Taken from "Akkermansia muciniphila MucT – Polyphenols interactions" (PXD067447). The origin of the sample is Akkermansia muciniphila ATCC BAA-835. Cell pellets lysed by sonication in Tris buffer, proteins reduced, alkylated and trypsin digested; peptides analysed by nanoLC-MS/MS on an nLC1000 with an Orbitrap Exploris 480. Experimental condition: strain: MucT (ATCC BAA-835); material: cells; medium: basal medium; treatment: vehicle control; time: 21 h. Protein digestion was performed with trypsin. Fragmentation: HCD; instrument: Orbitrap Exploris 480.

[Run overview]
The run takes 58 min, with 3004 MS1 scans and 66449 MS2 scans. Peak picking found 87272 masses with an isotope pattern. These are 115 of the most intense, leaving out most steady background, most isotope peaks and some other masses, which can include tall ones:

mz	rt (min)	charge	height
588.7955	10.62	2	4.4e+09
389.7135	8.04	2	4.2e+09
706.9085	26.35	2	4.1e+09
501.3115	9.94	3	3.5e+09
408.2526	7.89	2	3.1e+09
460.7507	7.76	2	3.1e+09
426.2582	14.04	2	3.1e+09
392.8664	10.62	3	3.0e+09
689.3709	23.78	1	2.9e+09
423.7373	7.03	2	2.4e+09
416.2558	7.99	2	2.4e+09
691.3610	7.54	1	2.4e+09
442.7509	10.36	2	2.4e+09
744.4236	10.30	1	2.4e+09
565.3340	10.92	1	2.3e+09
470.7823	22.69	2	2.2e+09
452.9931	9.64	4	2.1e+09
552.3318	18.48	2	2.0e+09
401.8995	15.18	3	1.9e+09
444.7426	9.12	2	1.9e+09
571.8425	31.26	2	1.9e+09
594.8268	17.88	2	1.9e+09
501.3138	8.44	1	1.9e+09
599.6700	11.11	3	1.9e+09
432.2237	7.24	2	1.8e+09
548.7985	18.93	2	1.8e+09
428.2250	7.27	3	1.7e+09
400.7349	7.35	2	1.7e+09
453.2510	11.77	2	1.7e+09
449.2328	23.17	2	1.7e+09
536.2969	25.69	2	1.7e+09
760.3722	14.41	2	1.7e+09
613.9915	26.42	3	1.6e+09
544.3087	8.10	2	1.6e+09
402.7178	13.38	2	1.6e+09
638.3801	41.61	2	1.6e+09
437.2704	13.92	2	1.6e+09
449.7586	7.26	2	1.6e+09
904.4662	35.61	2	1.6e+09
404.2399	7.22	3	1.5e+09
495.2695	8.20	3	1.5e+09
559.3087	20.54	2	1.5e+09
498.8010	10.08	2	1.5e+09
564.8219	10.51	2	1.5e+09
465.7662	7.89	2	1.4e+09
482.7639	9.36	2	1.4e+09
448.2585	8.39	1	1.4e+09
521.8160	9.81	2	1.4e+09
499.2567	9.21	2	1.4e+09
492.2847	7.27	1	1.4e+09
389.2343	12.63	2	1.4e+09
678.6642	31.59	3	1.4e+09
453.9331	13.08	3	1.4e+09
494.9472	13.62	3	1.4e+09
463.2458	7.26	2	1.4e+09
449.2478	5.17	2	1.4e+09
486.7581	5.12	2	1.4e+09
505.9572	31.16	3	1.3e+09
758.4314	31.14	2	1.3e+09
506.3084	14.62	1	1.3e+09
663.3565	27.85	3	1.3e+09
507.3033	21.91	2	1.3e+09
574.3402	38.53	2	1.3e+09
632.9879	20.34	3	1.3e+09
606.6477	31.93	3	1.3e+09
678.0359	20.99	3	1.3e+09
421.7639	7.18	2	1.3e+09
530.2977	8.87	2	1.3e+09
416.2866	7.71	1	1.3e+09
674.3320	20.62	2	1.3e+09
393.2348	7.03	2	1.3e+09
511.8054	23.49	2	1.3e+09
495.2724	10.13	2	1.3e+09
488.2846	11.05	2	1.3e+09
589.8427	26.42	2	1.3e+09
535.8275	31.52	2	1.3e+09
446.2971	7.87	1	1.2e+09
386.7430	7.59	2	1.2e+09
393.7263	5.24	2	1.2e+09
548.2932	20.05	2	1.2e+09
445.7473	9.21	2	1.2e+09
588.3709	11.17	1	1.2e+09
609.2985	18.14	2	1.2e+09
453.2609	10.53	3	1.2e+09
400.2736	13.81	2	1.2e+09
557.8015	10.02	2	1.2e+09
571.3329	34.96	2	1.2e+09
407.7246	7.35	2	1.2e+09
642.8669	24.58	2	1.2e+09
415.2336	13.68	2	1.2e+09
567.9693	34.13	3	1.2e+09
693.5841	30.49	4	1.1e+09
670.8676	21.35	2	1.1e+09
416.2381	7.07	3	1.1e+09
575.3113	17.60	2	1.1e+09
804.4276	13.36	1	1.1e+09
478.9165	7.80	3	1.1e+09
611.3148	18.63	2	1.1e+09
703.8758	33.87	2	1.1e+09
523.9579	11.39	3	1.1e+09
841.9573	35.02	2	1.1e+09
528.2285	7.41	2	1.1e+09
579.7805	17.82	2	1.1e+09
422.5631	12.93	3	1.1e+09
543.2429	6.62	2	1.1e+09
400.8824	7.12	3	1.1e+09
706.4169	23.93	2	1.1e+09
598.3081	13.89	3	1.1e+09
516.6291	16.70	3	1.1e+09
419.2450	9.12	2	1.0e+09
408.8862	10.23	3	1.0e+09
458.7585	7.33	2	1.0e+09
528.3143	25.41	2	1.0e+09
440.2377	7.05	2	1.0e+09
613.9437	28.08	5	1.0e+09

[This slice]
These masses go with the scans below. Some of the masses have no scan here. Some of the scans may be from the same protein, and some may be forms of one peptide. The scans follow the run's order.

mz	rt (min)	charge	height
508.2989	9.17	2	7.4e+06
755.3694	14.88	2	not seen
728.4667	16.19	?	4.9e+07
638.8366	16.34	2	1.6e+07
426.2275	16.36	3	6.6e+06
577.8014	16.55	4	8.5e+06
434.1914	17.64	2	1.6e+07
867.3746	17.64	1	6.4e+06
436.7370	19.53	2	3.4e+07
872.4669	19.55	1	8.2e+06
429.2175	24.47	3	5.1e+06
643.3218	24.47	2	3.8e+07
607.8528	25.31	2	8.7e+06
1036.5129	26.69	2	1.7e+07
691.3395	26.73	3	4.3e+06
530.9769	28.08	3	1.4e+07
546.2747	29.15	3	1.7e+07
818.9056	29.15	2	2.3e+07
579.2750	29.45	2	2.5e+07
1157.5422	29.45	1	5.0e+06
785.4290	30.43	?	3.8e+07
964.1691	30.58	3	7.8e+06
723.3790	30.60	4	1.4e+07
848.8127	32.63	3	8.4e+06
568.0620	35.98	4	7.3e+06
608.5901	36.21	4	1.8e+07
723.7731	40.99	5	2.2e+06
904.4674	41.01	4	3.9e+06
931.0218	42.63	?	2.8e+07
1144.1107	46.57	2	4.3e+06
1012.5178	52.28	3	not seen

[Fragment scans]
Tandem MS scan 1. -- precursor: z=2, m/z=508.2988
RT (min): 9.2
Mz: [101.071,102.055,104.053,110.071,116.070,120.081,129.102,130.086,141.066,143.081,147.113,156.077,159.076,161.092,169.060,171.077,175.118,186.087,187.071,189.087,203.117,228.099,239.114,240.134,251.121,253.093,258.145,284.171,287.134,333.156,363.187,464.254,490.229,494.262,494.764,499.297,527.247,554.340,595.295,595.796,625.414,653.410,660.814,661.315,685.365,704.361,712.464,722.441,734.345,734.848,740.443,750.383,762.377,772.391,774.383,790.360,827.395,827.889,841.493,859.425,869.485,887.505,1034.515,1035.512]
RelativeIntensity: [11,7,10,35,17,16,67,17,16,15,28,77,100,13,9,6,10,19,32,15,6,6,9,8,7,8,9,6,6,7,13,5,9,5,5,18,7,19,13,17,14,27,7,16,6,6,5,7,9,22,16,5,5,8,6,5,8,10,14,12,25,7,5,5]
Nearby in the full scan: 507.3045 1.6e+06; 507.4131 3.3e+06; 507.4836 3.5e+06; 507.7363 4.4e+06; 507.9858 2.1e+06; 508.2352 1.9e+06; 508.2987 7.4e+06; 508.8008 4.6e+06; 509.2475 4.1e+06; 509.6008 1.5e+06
Annotated peaks: {"immonium E": 102.055, "y1-H2O": 129.102, "y1-NH3": 130.086, "y1": 147.113, "y2-H2O": 258.145, "y3": 363.187, "precursor-H2O++": 499.297, "b5": 554.340, "a6": 625.414, "b6": 653.410, "b7": 740.443, "a8": 841.493, "b8": 869.485}
First choice: VRNLAVSEK - 99%

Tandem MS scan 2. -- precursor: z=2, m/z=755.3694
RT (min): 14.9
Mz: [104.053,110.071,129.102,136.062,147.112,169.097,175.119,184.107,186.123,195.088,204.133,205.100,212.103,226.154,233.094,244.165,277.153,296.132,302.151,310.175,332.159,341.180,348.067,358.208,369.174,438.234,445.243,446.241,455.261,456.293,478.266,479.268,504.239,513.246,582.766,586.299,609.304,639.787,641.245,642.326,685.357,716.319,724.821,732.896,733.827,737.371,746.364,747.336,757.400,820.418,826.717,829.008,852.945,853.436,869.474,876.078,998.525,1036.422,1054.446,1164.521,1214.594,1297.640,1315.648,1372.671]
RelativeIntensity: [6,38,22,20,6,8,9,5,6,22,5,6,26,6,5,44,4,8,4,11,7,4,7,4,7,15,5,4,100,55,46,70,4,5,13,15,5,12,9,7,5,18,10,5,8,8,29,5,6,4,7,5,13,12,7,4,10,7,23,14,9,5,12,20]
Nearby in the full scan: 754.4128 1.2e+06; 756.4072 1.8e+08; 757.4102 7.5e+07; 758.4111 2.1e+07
Annotated peaks: {"immonium H": 110.071, "y1": 175.119, "b2": 195.088, "b3": 296.132, "y4": 456.293, "b6": 641.245, "y6": 685.357, "precursor-H2O++": 746.364, "y8": 869.474, "y9": 998.525, "b10-H2O": 1036.422, "b10": 1054.446, "y11": 1214.594, "y12-H2O": 1297.640, "y12": 1315.648, "y13": 1372.671}
First choice: HGTSEEIANDPIAR - 99%

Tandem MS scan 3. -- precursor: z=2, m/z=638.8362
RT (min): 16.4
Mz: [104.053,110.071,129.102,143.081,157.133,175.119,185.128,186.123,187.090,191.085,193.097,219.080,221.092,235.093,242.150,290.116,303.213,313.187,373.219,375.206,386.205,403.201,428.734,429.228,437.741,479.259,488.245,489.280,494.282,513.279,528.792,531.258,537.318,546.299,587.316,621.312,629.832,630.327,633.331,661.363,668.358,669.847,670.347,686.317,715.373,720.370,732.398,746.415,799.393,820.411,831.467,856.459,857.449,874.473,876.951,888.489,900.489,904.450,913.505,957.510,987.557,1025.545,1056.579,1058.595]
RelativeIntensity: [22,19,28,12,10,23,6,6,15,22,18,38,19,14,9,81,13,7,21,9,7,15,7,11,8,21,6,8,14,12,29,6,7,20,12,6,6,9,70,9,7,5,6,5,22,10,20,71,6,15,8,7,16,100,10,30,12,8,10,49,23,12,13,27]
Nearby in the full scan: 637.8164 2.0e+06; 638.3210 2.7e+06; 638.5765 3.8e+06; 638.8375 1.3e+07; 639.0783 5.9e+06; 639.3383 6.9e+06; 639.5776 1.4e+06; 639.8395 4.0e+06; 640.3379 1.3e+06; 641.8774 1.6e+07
Annotated peaks: {"immonium M": 104.053, "int(AI-CO)": 157.133, "y1": 175.119, "int(AI)": 185.128, "a2": 191.085, "b2": 219.080, "int(IQ)": 242.150, "b3": 290.116, "y2": 303.213, "int(AIQ)": 313.187, "a4": 375.206, "int(QLSG)": 386.205, "b4": 403.201, "y8-H2O++": 428.734, "y8-NH3++": 429.228, "y8++": 437.741, "y4": 489.280, "y9++": 494.282, "b5": 531.258, "y5": 546.299, "precursor-H2O++": 629.832, "precursor-NH3++": 630.327, "y6": 633.331, "y7": 746.415, "y8-H2O": 856.459, "y8-NH3": 857.449, "y8": 874.473, "y9": 987.557, "y10": 1058.595}
First choice: SMAIQLSGGEKR - 99%
Looks chimeric with: MMGKTHLIAETGAGQHGVATATAAAR, charge 4, m/z 638.58; its peaks: y7 661.363, y8 732.398, b7 799.393, y9 831.467, y10 888.489, y11 1025.545

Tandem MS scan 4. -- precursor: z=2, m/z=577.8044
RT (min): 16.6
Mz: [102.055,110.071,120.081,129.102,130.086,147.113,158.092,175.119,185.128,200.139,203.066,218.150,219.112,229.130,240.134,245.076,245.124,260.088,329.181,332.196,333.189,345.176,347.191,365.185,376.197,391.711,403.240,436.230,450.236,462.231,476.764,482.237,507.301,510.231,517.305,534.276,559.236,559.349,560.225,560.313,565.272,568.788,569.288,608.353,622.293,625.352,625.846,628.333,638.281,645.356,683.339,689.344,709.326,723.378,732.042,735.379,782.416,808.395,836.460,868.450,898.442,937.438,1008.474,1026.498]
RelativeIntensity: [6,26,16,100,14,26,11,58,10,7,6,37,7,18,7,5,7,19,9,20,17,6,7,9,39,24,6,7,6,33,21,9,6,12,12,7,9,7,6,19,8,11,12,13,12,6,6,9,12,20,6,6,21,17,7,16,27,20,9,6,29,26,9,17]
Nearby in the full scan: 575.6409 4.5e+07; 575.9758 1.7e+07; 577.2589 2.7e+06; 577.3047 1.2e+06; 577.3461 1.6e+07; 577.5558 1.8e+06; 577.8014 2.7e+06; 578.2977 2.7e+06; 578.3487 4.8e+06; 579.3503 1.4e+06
Annotated peaks: {"immonium F": 120.081, "y1-NH3": 158.092, "y1": 175.119, "b2-NH3": 240.134, "int(QYLG)": 462.231, "y4": 565.272, "precursor-NH3++": 569.288, "y5": 622.293, "y6": 735.379, "y7": 898.442, "y8": 1026.498}
First choice: KQYLGDQFR - 95%

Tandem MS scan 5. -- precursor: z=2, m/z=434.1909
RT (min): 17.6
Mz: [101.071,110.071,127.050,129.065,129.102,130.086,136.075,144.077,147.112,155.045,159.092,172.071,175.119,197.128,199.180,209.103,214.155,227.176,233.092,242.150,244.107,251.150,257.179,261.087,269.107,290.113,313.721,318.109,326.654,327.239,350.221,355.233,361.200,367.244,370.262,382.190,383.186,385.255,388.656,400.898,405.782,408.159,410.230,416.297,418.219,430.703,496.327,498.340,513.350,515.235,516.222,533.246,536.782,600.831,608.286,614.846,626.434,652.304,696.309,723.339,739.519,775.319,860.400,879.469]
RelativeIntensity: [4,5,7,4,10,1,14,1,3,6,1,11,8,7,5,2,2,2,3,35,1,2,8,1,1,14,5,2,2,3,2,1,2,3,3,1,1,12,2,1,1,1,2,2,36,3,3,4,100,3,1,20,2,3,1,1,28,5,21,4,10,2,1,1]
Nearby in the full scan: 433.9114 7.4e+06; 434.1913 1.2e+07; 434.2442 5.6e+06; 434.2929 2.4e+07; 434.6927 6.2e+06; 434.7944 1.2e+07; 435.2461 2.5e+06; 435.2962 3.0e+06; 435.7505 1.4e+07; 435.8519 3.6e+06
Annotated peaks: {"immonium Y": 136.075, "a2": 144.077, "b2-NH3": 155.045, "immonium W": 159.092, "b2": 172.071, "y1": 175.119, "b3-NH3": 318.109, "y2": 361.200, "y3": 418.219, "y4-H2O": 515.235, "y4-NH3": 516.222, "y4": 533.246, "y5": 696.309}
First choice: GNYDGWR - 99%
Looks chimeric with: GALLPLRK, charge 2, m/z 434.29; its peaks: b2 129.065, y1 147.112, b3 242.150, b4 355.233, y3 416.297, y4 513.350, y5 626.434, y6 739.519

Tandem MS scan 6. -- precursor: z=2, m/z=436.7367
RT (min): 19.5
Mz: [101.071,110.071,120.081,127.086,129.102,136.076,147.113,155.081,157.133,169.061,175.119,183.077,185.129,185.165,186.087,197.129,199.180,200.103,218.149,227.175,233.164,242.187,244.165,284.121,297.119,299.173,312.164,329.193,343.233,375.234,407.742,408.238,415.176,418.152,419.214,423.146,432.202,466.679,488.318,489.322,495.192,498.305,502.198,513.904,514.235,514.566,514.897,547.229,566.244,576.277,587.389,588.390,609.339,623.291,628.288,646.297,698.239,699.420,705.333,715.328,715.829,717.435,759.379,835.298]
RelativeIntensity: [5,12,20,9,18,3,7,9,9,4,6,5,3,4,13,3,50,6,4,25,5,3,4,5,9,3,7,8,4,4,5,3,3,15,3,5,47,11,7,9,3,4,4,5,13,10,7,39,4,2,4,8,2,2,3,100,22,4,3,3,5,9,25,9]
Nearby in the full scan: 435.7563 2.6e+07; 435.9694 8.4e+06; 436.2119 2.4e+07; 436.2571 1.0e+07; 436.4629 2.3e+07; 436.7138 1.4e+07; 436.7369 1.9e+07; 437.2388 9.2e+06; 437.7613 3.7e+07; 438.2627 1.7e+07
Annotated peaks: {"y1": 175.119, "a2": 199.180, "b2": 227.175, "y3-NH3": 312.164, "y3": 329.193, "y4-NH3": 415.176, "y4": 432.202, "y5": 547.229, "y6-H2O": 628.288, "y6": 646.297, "y7": 759.379}
First choice: ILVDCPGR - 99%
Looks chimeric with: GPEVILSR, charge 2, m/z 435.76; its peaks: b2 155.081, b3 284.121, y3 375.234, y4 488.318, y5 587.389

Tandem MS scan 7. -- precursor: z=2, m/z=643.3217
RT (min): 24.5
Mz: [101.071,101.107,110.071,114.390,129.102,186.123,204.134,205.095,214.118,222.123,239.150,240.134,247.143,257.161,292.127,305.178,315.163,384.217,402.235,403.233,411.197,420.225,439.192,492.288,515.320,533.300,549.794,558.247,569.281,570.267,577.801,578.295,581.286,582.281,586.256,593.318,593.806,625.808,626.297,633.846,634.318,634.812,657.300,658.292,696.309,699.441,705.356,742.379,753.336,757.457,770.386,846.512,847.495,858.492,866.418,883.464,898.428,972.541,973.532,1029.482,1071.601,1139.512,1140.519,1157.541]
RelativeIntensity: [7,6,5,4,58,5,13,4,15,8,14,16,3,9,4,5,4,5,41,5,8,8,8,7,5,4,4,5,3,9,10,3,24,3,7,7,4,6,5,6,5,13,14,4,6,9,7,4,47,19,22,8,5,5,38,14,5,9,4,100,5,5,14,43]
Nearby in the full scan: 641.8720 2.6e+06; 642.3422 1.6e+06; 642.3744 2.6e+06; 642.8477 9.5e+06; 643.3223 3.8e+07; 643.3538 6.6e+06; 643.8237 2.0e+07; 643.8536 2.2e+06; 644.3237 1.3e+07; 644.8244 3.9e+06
Relative to scan 4, the neutral mass is about 131.03 Da heavier. Moved by the same mass: that scan's y4 to 696.309 (y5 here), y5 to 753.336 (y6 here), y6 to 866.418 (y7 here), y7 to 1029.482 (y8 here), y8 to 1157.541 (y9 here).
Annotated peaks: {"immonium Q": 101.071, "a1": 101.107, "b2-H2O": 239.150, "b2-NH3": 240.134, "b2": 257.161, "int(QY)": 292.127, "b3": 420.225, "y9-H2O++": 570.267, "y4": 581.286, "precursor-H2O++": 634.318, "precursor-NH3++": 634.812, "y5": 696.309, "b6": 705.356, "y6": 753.336, "y7": 866.418, "y8": 1029.482, "y9-NH3": 1140.519, "y9": 1157.541}
First choice: KQYLGDQFRM - 99%
Looks chimeric with: VSDHFAIIPTGK, charge 2, m/z 642.85; its peaks: y2 204.134, y4 402.235, b4 439.192, y5 515.320, b6 657.300, y7 699.441, b7 770.386, y8 846.512, b8 883.464

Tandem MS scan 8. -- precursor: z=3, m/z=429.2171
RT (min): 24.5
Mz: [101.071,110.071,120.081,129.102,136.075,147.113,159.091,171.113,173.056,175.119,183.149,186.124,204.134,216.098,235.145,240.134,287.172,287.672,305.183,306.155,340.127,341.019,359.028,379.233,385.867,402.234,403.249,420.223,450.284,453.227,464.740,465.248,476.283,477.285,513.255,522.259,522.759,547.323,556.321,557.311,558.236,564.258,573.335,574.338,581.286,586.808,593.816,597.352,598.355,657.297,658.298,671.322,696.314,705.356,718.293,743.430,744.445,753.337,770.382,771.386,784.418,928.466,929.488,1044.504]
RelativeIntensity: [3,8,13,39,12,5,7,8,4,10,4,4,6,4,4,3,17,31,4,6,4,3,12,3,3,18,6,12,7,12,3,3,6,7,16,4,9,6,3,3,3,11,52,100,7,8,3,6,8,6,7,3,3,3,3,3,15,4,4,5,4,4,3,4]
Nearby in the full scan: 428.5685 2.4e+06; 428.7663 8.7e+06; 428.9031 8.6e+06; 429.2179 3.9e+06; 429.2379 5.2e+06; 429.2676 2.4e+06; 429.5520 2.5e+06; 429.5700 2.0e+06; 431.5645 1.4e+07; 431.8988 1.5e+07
The same neutral mass as scan 7, at another charge and at about the same time. Shared peaks include scan 7's b3, b6, y4, y5 and y6.
Annotated peaks: {"immonium Q": 101.071, "b2-H2O++": 120.081, "immonium Y": 136.075, "b2-NH3": 240.134, "y2": 306.155, "b3": 420.223, "y3": 453.227, "y4-NH3": 564.258, "y4": 581.286, "y5": 696.314, "b6": 705.356, "y6": 753.337}
First choice: KQYLGDQFRM - 90%
Looks chimeric with: VSDHFAIIPTGK, charge 3, m/z 428.90; its peaks: y1 147.113, y2 204.134, y3 305.183, y4 402.234, b6 657.297, b7 770.382

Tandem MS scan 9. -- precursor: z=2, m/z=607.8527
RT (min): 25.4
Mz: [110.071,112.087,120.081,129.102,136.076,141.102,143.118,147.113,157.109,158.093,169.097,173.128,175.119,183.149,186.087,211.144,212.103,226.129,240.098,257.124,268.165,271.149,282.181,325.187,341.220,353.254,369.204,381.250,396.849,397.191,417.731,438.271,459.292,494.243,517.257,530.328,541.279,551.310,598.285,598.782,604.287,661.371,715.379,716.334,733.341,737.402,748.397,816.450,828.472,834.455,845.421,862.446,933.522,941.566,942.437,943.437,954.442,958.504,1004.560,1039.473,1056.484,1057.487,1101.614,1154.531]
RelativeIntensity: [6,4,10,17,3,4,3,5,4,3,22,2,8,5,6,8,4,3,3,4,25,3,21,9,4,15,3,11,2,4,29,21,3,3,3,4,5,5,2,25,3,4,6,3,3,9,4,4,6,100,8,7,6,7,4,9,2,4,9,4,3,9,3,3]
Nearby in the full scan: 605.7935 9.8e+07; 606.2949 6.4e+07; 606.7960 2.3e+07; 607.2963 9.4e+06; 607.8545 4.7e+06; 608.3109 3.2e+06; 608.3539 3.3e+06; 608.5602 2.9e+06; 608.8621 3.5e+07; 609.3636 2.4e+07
Annotated peaks: {"y1-H2O": 129.102, "int(PA-CO)": 141.102, "y1": 147.113, "int(PA)": 169.097, "a2": 183.149, "b2": 211.144, "int(PAV)": 268.165, "b3": 282.181, "y3": 341.220, "a4": 353.254, "y7++": 369.204, "b4": 381.250, "int(PPVC)": 397.191, "y8++": 417.731, "y4": 438.271, "int(PPVCP)": 494.243, "y5": 541.279, "y11++": 551.310, "y7": 737.402, "y8": 834.455, "y9": 933.522, "y10": 1004.560, "y11": 1101.614}
First choice: IPAVPPVCPPPK - 99%

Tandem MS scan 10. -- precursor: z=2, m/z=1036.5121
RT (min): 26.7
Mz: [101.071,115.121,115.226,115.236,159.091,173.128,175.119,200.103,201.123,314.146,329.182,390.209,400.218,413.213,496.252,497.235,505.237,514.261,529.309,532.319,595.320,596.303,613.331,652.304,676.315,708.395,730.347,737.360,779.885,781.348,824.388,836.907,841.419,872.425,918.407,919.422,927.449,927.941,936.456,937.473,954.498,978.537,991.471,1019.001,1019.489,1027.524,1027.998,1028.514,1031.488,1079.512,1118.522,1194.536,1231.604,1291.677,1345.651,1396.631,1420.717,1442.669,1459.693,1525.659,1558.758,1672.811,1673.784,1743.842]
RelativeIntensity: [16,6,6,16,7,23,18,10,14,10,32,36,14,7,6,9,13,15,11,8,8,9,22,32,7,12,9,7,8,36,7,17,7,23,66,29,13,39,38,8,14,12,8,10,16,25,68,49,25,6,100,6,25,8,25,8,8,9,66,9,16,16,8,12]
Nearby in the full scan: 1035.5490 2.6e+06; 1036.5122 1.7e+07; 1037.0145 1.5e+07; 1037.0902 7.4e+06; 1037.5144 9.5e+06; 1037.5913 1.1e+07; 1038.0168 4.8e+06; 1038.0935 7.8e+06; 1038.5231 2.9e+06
Annotated peaks: {"immonium Q": 101.071, "a2": 173.128, "y1": 175.119, "int(QA)": 200.103, "b2": 201.123, "int(QAN)": 314.146, "b3": 329.182, "y3": 390.209, "b4": 400.218, "int(VQAN)": 413.213, "b5-H2O": 496.252, "b5-NH3": 497.235, "y4": 505.237, "b5": 514.261, "b6-H2O": 595.320, "b6-NH3": 596.303, "b6": 613.331, "y5": 652.304, "y12++": 730.347, "y13++": 779.885, "y6": 781.348, "b8-NH3": 824.388, "y14++": 836.907, "b8": 841.419, "y15++": 872.425, "y7": 918.407, "y16-H2O++": 927.449, "y16-NH3++": 927.941, "y16++": 936.456, "b9-NH3": 937.473, "b9": 954.498, "precursor-NH3++": 1027.998, "y8": 1031.488, "y9": 1118.522, "y10": 1231.604, "b12": 1291.677, "y11": 1345.651, "b13": 1420.717, "y12-NH3": 1442.669, "y12": 1459.693, "y13": 1558.758, "y14": 1672.811, "y15": 1743.842}
First choice: TVQANVNNISLHEFDNTR - 99%
Looks chimeric with: MTWKEAMDQYGSDKPER, charge 2, m/z 1036.47; its peaks: y4 529.309, b5 676.315, y9 1079.512, y10 1194.536, y13 1525.659

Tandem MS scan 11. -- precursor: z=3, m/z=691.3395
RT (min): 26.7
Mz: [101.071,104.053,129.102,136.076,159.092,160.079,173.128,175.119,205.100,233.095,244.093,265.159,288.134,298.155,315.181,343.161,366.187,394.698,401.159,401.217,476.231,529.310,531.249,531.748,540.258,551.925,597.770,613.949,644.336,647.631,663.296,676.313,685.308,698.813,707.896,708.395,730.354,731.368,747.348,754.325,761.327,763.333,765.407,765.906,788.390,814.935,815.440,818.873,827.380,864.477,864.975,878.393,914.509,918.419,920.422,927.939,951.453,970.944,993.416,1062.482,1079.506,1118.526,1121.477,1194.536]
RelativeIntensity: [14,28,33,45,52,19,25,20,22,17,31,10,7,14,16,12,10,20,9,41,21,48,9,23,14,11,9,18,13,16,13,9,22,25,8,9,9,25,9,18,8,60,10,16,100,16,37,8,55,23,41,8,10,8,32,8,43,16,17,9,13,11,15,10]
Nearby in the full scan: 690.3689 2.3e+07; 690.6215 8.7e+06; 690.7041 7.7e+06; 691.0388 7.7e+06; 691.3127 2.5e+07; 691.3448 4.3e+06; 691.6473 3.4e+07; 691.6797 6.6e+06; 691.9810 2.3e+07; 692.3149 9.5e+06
The same neutral mass as scan 10, in a different charge state and at about the same time. The peaks in common include scan 10's y1, y7, y9 and y12++.
Annotated peaks: {"immonium Q": 101.071, "a2": 173.128, "y1": 175.119, "y12++": 730.354, "y6-H2O": 763.333, "y7": 918.419, "y16-NH3++": 927.939, "y9": 1118.526}
First choice: TVQANVNNISLHEFDNTR - 60%
Looks chimeric with: MTWKEAMDQYGSDKPER, charge 3, m/z 691.31; its peaks: b2 233.095, y3 401.217, y4 529.310, y5 644.336, b5 676.313, y6 731.368, b6 747.348, y7 788.390, b7 878.393, y8 951.453, b8 993.416, y9 1079.506, b9 1121.477, y10 1194.536

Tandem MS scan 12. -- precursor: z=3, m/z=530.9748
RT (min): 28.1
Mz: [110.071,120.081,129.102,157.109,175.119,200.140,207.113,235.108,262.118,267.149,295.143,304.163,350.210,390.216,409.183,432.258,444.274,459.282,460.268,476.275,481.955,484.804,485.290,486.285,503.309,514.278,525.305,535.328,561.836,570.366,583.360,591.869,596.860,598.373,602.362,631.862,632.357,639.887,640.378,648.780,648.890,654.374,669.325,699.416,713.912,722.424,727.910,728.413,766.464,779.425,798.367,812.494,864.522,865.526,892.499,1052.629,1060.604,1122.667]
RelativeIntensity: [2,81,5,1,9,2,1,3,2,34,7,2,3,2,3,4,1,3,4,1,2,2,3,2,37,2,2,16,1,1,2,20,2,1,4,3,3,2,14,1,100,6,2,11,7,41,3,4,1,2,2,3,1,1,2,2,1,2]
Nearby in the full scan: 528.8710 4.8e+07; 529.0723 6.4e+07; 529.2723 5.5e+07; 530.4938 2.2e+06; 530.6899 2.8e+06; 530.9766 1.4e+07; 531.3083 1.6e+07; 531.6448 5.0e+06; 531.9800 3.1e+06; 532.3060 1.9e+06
Annotated peaks: {"immonium F": 120.081, "y1-H2O": 157.109, "y1": 175.119, "int(FN)": 262.118, "a2": 267.149, "b2": 295.143, "y2": 304.163, "y6++": 350.210, "b6++": 390.216, "b3": 409.183, "y3": 432.258, "y12+++": 481.955, "y8++": 484.804, "precursor-NH3+++": 525.305, "y9++": 535.328, "y10-NH3++": 583.360, "y10++": 591.869, "y5": 602.362, "y11-H2O++": 639.887, "y11-NH3++": 640.378, "y11++": 648.890, "y6": 699.416, "y12-NH3++": 713.912, "y12++": 722.424, "b6": 779.425, "y7": 812.494, "b7": 892.499, "y9-NH3": 1052.629, "b9": 1060.604}
First choice: FFNLTRLPAVKER - 99%

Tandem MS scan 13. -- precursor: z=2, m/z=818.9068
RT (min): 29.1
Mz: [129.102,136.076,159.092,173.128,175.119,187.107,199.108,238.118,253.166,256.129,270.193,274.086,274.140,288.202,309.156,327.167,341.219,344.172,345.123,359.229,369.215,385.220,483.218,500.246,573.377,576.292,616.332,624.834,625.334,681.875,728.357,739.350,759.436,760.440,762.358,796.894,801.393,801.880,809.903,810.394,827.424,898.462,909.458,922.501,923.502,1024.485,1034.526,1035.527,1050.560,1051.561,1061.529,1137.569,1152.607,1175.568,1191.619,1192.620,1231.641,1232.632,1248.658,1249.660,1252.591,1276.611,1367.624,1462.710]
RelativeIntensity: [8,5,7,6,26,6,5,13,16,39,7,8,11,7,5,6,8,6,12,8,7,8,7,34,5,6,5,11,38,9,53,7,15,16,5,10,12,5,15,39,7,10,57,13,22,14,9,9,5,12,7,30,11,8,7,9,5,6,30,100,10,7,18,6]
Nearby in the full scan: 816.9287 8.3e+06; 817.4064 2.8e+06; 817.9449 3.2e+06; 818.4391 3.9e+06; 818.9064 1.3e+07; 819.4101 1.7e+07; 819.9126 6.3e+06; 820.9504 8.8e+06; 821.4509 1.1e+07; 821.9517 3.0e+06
Annotated peaks: {"immonium Y": 136.076, "immonium W": 159.092, "y1": 175.119, "b2-NH3": 253.166, "b2": 270.193, "y2-NH3": 344.172, "b3": 385.220, "b4-NH3": 483.218, "b4": 500.246, "y4": 576.292, "b6": 728.357, "y5": 739.350, "y12++": 762.358, "precursor-H2O++": 809.903, "y6": 810.394, "b7": 827.424, "b8": 898.462, "y7": 909.458, "y8": 1024.485, "b9": 1061.529, "y9": 1137.569, "b10": 1175.568, "y10": 1252.591, "b11": 1276.611, "y11": 1367.624}
First choice: LRDDLDVAYNTWR - 99%
Looks chimeric with: VSSLPTQYGESVVLR, charge 2, m/z 817.95; its peaks: b2 187.107, b3 274.140, y2 288.202, y7 759.436, y8 922.501, y9 1050.560, y11 1248.658

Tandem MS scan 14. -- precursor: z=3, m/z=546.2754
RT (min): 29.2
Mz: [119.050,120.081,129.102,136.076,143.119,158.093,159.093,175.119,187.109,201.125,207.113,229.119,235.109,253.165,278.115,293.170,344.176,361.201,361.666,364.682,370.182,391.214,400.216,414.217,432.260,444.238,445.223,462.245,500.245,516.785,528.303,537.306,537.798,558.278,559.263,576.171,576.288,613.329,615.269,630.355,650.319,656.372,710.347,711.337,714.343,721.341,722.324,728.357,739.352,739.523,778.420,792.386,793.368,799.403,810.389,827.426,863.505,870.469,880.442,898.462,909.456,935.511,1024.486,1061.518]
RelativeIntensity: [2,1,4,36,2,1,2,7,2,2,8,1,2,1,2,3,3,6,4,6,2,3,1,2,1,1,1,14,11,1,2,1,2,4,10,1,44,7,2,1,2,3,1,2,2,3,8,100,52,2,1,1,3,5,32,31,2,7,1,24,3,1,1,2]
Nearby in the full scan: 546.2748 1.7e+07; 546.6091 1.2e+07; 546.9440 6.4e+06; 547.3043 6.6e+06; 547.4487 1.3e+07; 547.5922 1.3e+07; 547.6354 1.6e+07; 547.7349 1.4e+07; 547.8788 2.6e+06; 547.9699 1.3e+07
The same neutral mass as scan 13, at another charge and at about the same time. Recurring here: that scan's b8, b9, y1, y4, y5, y6, y7 and y8.
Annotated peaks: {"immonium Y": 136.076, "y1-NH3": 158.093, "immonium W": 159.093, "y1": 175.119, "int(DL-CO)": 201.125, "int(AY-CO)": 207.113, "int(DL)": 229.119, "int(AY)": 235.109, "b2-NH3": 253.165, "int(YN)": 278.115, "y2": 361.201, "y5-NH3++": 361.666, "b6++": 364.682, "y5++": 370.182, "b7++": 414.217, "y3-H2O": 444.238, "y3-NH3": 445.223, "y3": 462.245, "b4": 500.245, "y4-H2O": 558.278, "y4-NH3": 559.263, "y4": 576.288, "b5": 613.329, "b6-H2O": 710.347, "b6-NH3": 711.337, "y5-H2O": 721.341, "y5-NH3": 722.324, "b6": 728.357, "y5": 739.352, "y6-NH3": 793.368, "y6": 810.389, "b7": 827.426, "a8": 870.469, "b8": 898.462, "y7": 909.456, "y8": 1024.486, "b9": 1061.518}
First choice: LRDDLDVAYNTWR - 99%

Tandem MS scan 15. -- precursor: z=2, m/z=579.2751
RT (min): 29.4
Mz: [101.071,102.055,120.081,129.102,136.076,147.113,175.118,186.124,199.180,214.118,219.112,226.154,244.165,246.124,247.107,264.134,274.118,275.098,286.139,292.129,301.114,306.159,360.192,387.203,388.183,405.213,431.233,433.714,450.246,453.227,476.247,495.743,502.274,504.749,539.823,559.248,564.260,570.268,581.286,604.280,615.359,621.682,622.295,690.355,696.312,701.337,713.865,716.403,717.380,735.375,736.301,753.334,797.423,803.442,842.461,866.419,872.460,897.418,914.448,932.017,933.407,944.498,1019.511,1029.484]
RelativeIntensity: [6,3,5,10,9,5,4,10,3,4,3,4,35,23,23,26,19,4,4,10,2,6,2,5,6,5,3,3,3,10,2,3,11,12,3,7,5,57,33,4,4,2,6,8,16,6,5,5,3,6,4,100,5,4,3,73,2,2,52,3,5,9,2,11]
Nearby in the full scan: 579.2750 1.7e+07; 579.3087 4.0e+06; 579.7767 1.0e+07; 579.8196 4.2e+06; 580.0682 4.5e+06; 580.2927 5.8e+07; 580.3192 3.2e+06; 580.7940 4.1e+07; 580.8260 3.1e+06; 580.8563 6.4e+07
Compared with scan 7, the neutral mass is about 128.09 Da lighter. Shared peaks include scan 7's y4, y5, y6, y7 and y8. Moved by the same mass: that scan's b3 to 292.129 (b2 here).
Annotated peaks: {"a1": 101.071, "immonium F": 120.081, "immonium Y": 136.076, "a2": 264.134, "b2-H2O": 274.118, "int(LGD)": 286.139, "b2": 292.129, "int(GDQ)": 301.114, "y2": 306.159, "b3-H2O": 387.203, "b3-NH3": 388.183, "b3": 405.213, "y7++": 433.714, "y3": 453.227, "b8-H2O++": 495.743, "b8++": 504.749, "b5-H2O": 559.248, "y4-NH3": 564.260, "precursor-H2O++": 570.268, "y4": 581.286, "y5": 696.312, "y6-NH3": 736.301, "y6": 753.334, "y7": 866.419, "y8": 1029.484}
First choice: QYLGDQFRM - 99%
Looks chimeric with: FLRGTDISETLANAAR, charge 3, m/z 578.98; its peaks: y1 175.118, y4 431.233, y5 502.274, y6 615.359, b6 690.355, y7 716.403, b7 803.442, b9 1019.511

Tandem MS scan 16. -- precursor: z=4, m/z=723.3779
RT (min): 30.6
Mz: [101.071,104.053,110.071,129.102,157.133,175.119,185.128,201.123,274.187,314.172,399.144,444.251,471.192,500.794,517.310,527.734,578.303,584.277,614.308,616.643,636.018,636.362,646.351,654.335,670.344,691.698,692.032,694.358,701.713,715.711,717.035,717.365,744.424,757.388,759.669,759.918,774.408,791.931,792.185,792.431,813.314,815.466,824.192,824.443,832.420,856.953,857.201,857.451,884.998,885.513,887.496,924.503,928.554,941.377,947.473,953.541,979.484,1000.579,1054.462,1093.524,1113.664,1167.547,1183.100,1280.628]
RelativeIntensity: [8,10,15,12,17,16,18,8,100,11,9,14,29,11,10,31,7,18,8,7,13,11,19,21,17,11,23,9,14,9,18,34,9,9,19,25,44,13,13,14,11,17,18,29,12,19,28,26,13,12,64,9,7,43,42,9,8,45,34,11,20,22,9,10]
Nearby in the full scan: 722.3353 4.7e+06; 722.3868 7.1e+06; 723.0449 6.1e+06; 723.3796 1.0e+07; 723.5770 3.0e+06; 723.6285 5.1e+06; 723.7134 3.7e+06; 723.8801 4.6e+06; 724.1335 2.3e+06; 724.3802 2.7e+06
Annotated peaks: {"y1-H2O": 129.102, "a2": 157.133, "b2": 185.128, "b3": 314.172, "y12++": 654.335, "b16++": 792.431, "y8": 832.420, "y9": 979.484, "y10": 1093.524, "y23++": 1183.100}
First choice: LAEVISGGLRDGTNSLTLNFSDSPNGKK - 90%

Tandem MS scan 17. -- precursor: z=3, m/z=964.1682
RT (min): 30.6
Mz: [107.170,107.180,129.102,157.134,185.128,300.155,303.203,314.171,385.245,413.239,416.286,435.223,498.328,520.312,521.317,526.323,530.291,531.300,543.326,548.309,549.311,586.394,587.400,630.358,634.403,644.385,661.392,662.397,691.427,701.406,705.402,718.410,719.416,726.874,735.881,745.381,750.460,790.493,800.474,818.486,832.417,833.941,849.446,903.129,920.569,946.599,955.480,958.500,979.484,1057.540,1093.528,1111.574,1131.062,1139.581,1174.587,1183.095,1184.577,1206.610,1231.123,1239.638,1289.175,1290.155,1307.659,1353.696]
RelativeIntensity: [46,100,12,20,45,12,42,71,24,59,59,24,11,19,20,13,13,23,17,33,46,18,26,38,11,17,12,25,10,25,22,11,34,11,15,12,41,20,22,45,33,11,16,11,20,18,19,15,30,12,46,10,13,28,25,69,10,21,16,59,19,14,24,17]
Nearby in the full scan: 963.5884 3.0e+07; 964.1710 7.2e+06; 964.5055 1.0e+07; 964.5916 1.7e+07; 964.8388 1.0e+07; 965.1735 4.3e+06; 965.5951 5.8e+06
The same neutral mass as scan 16, in a different charge state and at about the same time. Recurring here: scan 16's b2, b3, y8, y9, y10 and y23++.
Annotated peaks: {"y1-H2O": 129.102, "a2": 157.134, "b2": 185.128, "int(AEV)": 300.155, "b3": 314.171, "a4": 385.245, "b4": 413.239, "a5": 498.328, "b5": 526.323, "y5": 543.326, "y6": 630.358, "b15-H2O++": 726.874, "b15++": 735.881, "y7": 745.381, "y8": 832.417, "b17-H2O++": 833.941, "precursor-NH3+++": 958.500, "y9": 979.484, "y10": 1093.528, "y22++": 1139.581, "b23++": 1174.587, "y23++": 1183.095, "y11": 1206.610, "y24-NH3++": 1231.123, "y24++": 1239.638, "y25++": 1289.175, "y12": 1307.659, "y26++": 1353.696}
First choice: LAEVISGGLRDGTNSLTLNFSDSPNGKK - 99%

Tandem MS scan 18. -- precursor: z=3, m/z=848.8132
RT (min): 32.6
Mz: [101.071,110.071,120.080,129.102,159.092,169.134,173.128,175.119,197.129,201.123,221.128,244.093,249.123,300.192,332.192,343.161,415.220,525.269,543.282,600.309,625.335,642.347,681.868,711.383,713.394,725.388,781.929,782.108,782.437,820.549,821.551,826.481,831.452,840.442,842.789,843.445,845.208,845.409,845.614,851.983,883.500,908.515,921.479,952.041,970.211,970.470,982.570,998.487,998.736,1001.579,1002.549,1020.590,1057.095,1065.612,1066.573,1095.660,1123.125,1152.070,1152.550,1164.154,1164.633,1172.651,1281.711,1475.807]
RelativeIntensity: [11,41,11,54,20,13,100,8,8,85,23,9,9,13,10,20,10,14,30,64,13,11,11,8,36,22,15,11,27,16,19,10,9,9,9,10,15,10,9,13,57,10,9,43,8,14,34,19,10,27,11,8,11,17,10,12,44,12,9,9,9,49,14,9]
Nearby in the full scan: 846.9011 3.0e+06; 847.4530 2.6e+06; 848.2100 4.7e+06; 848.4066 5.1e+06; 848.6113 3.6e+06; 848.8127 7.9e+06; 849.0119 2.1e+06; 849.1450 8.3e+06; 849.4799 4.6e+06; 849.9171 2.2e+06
Annotated peaks: {"immonium Q": 101.071, "immonium H": 110.071, "y1-H2O": 129.102, "a2": 173.128, "b2": 201.123, "int(DQ)": 244.093, "b3": 300.192, "y4": 332.192, "int(VDQ)": 343.161, "b4": 415.220, "b5-H2O": 525.269, "b5": 543.282, "y7": 600.309, "b6": 642.347, "y8": 713.394, "b14++": 725.388, "b15++": 781.929, "y24+++": 782.108, "y24+++ isotope": 782.437, "y9": 826.481, "b16++": 831.452, "y18++": 851.983, "y10": 883.500, "y19++": 908.515, "y20++": 952.041, "y11": 982.570, "b20++": 1001.579, "y22-NH3++": 1057.095, "y22++": 1065.612, "y12": 1095.660, "y23++": 1123.125, "y24-NH3++": 1164.154, "y24++": 1172.651, "y14": 1281.711, "y16": 1475.807}
First choice: TVVDQVSLKVGHGEIVGLLGPNGAGK - 99%

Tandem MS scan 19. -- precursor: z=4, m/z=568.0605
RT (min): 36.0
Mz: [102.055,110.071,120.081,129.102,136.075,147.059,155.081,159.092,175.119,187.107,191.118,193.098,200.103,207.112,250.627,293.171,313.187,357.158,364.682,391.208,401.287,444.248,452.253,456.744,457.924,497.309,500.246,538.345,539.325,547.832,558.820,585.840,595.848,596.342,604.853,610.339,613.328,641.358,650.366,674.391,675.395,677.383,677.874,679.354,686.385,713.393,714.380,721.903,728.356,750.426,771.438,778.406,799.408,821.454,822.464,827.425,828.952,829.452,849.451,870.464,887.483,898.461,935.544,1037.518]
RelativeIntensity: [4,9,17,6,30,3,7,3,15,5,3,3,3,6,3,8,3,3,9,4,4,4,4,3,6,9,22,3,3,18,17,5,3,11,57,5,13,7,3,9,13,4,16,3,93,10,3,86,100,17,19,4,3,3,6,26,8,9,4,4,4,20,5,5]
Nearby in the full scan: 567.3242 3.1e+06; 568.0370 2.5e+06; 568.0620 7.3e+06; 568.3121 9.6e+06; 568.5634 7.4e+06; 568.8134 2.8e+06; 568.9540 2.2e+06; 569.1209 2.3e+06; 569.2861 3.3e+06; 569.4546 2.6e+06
Compared with scan 14, this peptide measures about 632.41 Da heavier. The peaks in common include that scan's b4, b5, b6, b6++, b7, b8 and y1. Moved by the same mass, divided by the ion's charge: that scan's y5++ to 686.385 (y10++ here).
Annotated peaks: {"immonium H": 110.071, "immonium Y": 136.075, "immonium W": 159.092, "y1": 175.119, "b4++": 250.627, "b6++": 364.682, "y3": 401.287, "y10+++": 457.924, "y7++": 497.309, "b4": 500.246, "y4": 538.345, "y8++": 547.832, "y9-H2O++": 595.848, "y9-NH3++": 596.342, "y9++": 604.853, "b5": 613.328, "y10-H2O++": 677.383, "y10-NH3++": 677.874, "y10++": 686.385, "y11-NH3++": 713.393, "y11++": 721.903, "b6": 728.356, "y12++": 771.438, "b7": 827.425, "y13++": 828.952, "y13++ isotope": 829.452, "a8": 870.464, "b8": 898.461}
First choice: LRDDLDVAYNTWRLHLLR - 99%

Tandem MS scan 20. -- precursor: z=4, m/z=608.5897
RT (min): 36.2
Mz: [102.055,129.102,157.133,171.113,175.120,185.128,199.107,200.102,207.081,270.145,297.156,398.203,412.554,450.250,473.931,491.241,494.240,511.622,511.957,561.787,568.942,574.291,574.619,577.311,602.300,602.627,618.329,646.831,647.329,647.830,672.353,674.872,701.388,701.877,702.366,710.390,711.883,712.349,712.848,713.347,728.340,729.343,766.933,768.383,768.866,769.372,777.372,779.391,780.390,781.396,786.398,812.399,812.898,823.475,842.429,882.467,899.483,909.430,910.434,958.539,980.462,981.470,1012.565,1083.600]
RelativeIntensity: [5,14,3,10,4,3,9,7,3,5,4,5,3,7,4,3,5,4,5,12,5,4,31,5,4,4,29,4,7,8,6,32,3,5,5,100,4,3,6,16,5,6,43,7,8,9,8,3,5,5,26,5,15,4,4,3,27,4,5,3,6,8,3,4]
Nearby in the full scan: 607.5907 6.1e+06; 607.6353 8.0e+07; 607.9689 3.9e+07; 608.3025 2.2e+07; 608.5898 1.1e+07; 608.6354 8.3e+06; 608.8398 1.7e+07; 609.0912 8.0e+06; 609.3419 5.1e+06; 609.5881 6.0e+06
Annotated peaks: {"immonium E": 102.055, "int(LA-CO)": 157.133, "y1": 175.120, "int(LA)": 185.128, "y10+++": 412.554, "b8++": 450.250, "y12+++": 473.931, "y4": 494.240, "y13+++": 511.622, "y13+++ isotope": 511.957, "y9++": 561.787, "y10++": 618.329, "b6": 672.353, "y11++": 674.872, "y12-H2O++": 701.388, "y12-NH3++": 701.877, "y12++": 710.390, "y13++": 766.933, "b7-H2O": 768.383, "b7-NH3": 769.372, "b7": 786.398, "y14++": 823.475, "b8-NH3": 882.467, "b8": 899.483, "b9": 1012.565, "b10": 1083.600}
First choice: KLSVEDNLLAILQTRKDMTSR - 90%
Looks chimeric with: TPAQMGAALAEAMKNKGM, charge 3, m/z 607.30; its peaks: b2 199.107, y2 207.081, b3 270.145, b4 398.203, y5 577.311, b8 728.340, y7 779.391

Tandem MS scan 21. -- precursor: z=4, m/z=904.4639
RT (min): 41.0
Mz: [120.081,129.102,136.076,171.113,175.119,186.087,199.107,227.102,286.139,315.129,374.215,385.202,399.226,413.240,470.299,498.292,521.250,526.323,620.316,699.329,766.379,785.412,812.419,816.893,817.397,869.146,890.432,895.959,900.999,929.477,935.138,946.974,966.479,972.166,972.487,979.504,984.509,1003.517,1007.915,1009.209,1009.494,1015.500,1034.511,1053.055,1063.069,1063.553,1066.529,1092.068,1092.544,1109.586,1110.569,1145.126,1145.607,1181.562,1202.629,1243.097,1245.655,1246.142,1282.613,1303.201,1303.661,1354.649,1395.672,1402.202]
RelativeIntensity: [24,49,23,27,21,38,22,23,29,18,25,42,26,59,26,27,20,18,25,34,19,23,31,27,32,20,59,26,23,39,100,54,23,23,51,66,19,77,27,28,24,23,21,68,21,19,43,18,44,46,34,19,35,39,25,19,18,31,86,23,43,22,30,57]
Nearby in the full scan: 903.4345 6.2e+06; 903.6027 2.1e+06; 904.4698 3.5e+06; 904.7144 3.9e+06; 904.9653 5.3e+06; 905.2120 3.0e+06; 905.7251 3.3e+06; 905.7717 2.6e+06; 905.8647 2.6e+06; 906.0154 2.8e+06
Annotated peaks: {"immonium F": 120.081, "immonium Y": 136.076, "y1": 175.119, "int(DLG)": 286.139, "int(GQE)": 315.129, "y3": 374.215, "b4": 385.202, "int(DLGL)": 399.226, "a5": 470.299, "b5": 498.292, "y12++": 766.379, "b8": 812.419, "y13++": 816.893, "y13++ isotope": 817.397, "y14++": 890.432, "y24+++": 935.138, "y15++": 946.974, "y7": 966.479, "y16++": 1003.517, "y17++": 1053.055, "y18++": 1109.586, "y19++": 1145.126, "y21++": 1245.655, "y24++": 1402.202}
First choice: VDLGLGQEPTDSNALVLLFTHENGKWKYDQAR - 90%

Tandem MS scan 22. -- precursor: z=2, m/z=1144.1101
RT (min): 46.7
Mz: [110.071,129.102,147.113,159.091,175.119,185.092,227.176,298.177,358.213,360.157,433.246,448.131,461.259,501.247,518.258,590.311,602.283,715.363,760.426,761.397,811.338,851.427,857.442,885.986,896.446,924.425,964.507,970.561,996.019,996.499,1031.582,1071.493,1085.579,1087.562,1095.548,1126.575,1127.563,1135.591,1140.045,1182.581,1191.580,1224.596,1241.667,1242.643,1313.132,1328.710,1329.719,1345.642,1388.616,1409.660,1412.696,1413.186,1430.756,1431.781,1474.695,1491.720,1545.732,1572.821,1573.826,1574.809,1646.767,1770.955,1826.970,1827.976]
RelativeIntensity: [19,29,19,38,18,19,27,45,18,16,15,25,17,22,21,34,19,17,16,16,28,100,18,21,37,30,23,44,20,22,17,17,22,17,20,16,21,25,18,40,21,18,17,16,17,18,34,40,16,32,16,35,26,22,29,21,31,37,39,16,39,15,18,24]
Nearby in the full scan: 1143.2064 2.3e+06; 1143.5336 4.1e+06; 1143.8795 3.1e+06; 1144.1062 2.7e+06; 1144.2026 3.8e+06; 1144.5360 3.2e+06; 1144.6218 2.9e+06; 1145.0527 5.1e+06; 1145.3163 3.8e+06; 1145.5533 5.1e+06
Annotated peaks: {"y1-H2O": 129.102, "y1": 147.113, "b2": 227.176, "b3": 358.213, "int(MLD)": 360.157, "y5": 590.311, "b6": 715.363, "y7": 760.426, "y16++": 851.427, "y9": 970.561, "y10": 1085.579, "y20++": 1087.562, "precursor-NH3++": 1135.591, "y12": 1241.667, "y13": 1328.710, "y15": 1572.821, "y15 isotope": 1573.826}
First choice: LLMLDEPFSGVDPIAVSDIQK - 90%

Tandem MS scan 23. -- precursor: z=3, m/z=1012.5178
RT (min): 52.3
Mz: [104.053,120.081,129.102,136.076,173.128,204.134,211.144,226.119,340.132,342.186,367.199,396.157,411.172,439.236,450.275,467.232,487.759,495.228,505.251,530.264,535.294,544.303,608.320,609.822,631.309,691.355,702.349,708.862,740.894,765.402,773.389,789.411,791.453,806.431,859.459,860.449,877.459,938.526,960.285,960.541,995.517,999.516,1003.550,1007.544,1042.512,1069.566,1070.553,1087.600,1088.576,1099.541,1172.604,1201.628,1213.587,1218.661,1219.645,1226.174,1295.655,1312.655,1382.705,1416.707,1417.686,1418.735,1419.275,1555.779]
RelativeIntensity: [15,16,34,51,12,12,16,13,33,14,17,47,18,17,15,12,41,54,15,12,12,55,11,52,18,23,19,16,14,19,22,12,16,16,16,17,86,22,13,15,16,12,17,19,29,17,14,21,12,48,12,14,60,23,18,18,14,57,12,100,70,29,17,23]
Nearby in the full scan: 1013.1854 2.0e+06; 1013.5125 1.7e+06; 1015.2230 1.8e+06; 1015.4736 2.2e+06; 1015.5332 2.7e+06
Annotated peaks: {"immonium M": 104.053, "y1-H2O": 129.102, "immonium Y": 136.076, "y2": 204.134, "int(PL)": 211.144, "b2": 226.119, "b3-NH3": 340.132, "int(PLM)": 342.186, "y3": 367.199, "b4-NH3": 411.172, "int(PPALA)": 450.275, "int(PLMY)": 505.251, "y4": 530.264, "y5": 631.309, "y6": 702.349, "y7": 773.389, "b8": 806.431, "b9-H2O": 859.459, "b9": 877.459, "y10": 1042.512, "b11": 1087.600, "y11": 1099.541, "b12-NH3": 1201.628, "y12": 1213.587, "y13": 1312.655, "y16": 1555.779}
First choice: QPMAPPALAPLMYVGSVVNGPTAAATYYGK - 99%

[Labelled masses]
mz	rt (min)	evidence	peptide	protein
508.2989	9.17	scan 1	VRNLAVSEK	Uncharacterized protein (B2UNY8)
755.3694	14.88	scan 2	HGTSEEIANDPIAR	ABC transporter related (B2UPY1)
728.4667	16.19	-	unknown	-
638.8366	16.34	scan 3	SMAIQLSGGEKR	ABC transporter related (B2UPY1)
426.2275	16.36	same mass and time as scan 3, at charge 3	SMAIQLSGGEKR	ABC transporter related (B2UPY1)
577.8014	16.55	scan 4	KQYLGDQFR	ABC transporter related (B2UPY1)
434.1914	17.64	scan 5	GNYDGWR	Uncharacterized protein (B2UNY8)
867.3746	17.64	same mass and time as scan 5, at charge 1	GNYDGWR	Uncharacterized protein (B2UNY8)
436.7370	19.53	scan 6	ILVDCPGR	Uncharacterized protein (B2UNY8)
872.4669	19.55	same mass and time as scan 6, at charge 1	ILVDCPGR	Uncharacterized protein (B2UNY8)
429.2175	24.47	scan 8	KQYLGDQFRM	ABC transporter related (B2UPY1)
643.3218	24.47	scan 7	KQYLGDQFRM	ABC transporter related (B2UPY1)
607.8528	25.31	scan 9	IPAVPPVCPPPK	Uncharacterized protein (B2UNY8)
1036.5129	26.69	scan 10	TVQANVNNISLHEFDNTR	Uncharacterized protein (B2UNY8)
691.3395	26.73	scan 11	TVQANVNNISLHEFDNTR (uncertain)	Uncharacterized protein (B2UNY8), if the peptide is right
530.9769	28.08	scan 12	FFNLTRLPAVKER	Uncharacterized protein (B2UNY8)
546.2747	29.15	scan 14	LRDDLDVAYNTWR	Uncharacterized protein (B2UNY8)
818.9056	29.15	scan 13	LRDDLDVAYNTWR	Uncharacterized protein (B2UNY8)
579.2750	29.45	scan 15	QYLGDQFRM	ABC transporter related (B2UPY1)
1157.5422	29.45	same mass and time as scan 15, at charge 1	QYLGDQFRM	ABC transporter related (B2UPY1)
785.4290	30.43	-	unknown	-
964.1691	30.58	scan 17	LAEVISGGLRDGTNSLTLNFSDSPNGKK	Uncharacterized protein (B2UNY8)
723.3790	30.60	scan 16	LAEVISGGLRDGTNSLTLNFSDSPNGKK	Uncharacterized protein (B2UNY8)
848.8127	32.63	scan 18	TVVDQVSLKVGHGEIVGLLGPNGAGK	ABC transporter related (B2UPY1)
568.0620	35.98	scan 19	LRDDLDVAYNTWRLHLLR	Uncharacterized protein (B2UNY8)
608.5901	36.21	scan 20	KLSVEDNLLAILQTRKDMTSR	ABC transporter related (B2UPY1)
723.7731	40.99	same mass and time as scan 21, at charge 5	VDLGLGQEPTDSNALVLLFTHENGKWKYDQAR	Uncharacterized protein (B2UNY8)
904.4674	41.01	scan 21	VDLGLGQEPTDSNALVLLFTHENGKWKYDQAR	Uncharacterized protein (B2UNY8)
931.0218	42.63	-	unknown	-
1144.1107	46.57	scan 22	LLMLDEPFSGVDPIAVSDIQK	ABC transporter related (B2UPY1)
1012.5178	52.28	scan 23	QPMAPPALAPLMYVGSVVNGPTAAATYYGK	Uncharacterized protein (B2UNY8)

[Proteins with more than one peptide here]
- Scans 1, 5, 6, 9, 10, 12, 13, 14, 16, 17, 19, 21 and 23: 11 peptides of Uncharacterized protein (Amuc_0520, B2UNY8). These scans cover residues 31-55, 66-74, 84-158, 179-190 and 195-248 of its 310 residues. Scan 11 may belong here too.
- Scans 2, 3, 4, 7, 8, 15, 18, 20 and 22: 8 peptides of ABC transporter related (Amuc_0679, B2UPY1). These scans cover residues 23-48, 98-118, 139-150, 164-184 and 225-248 of its 248 residues.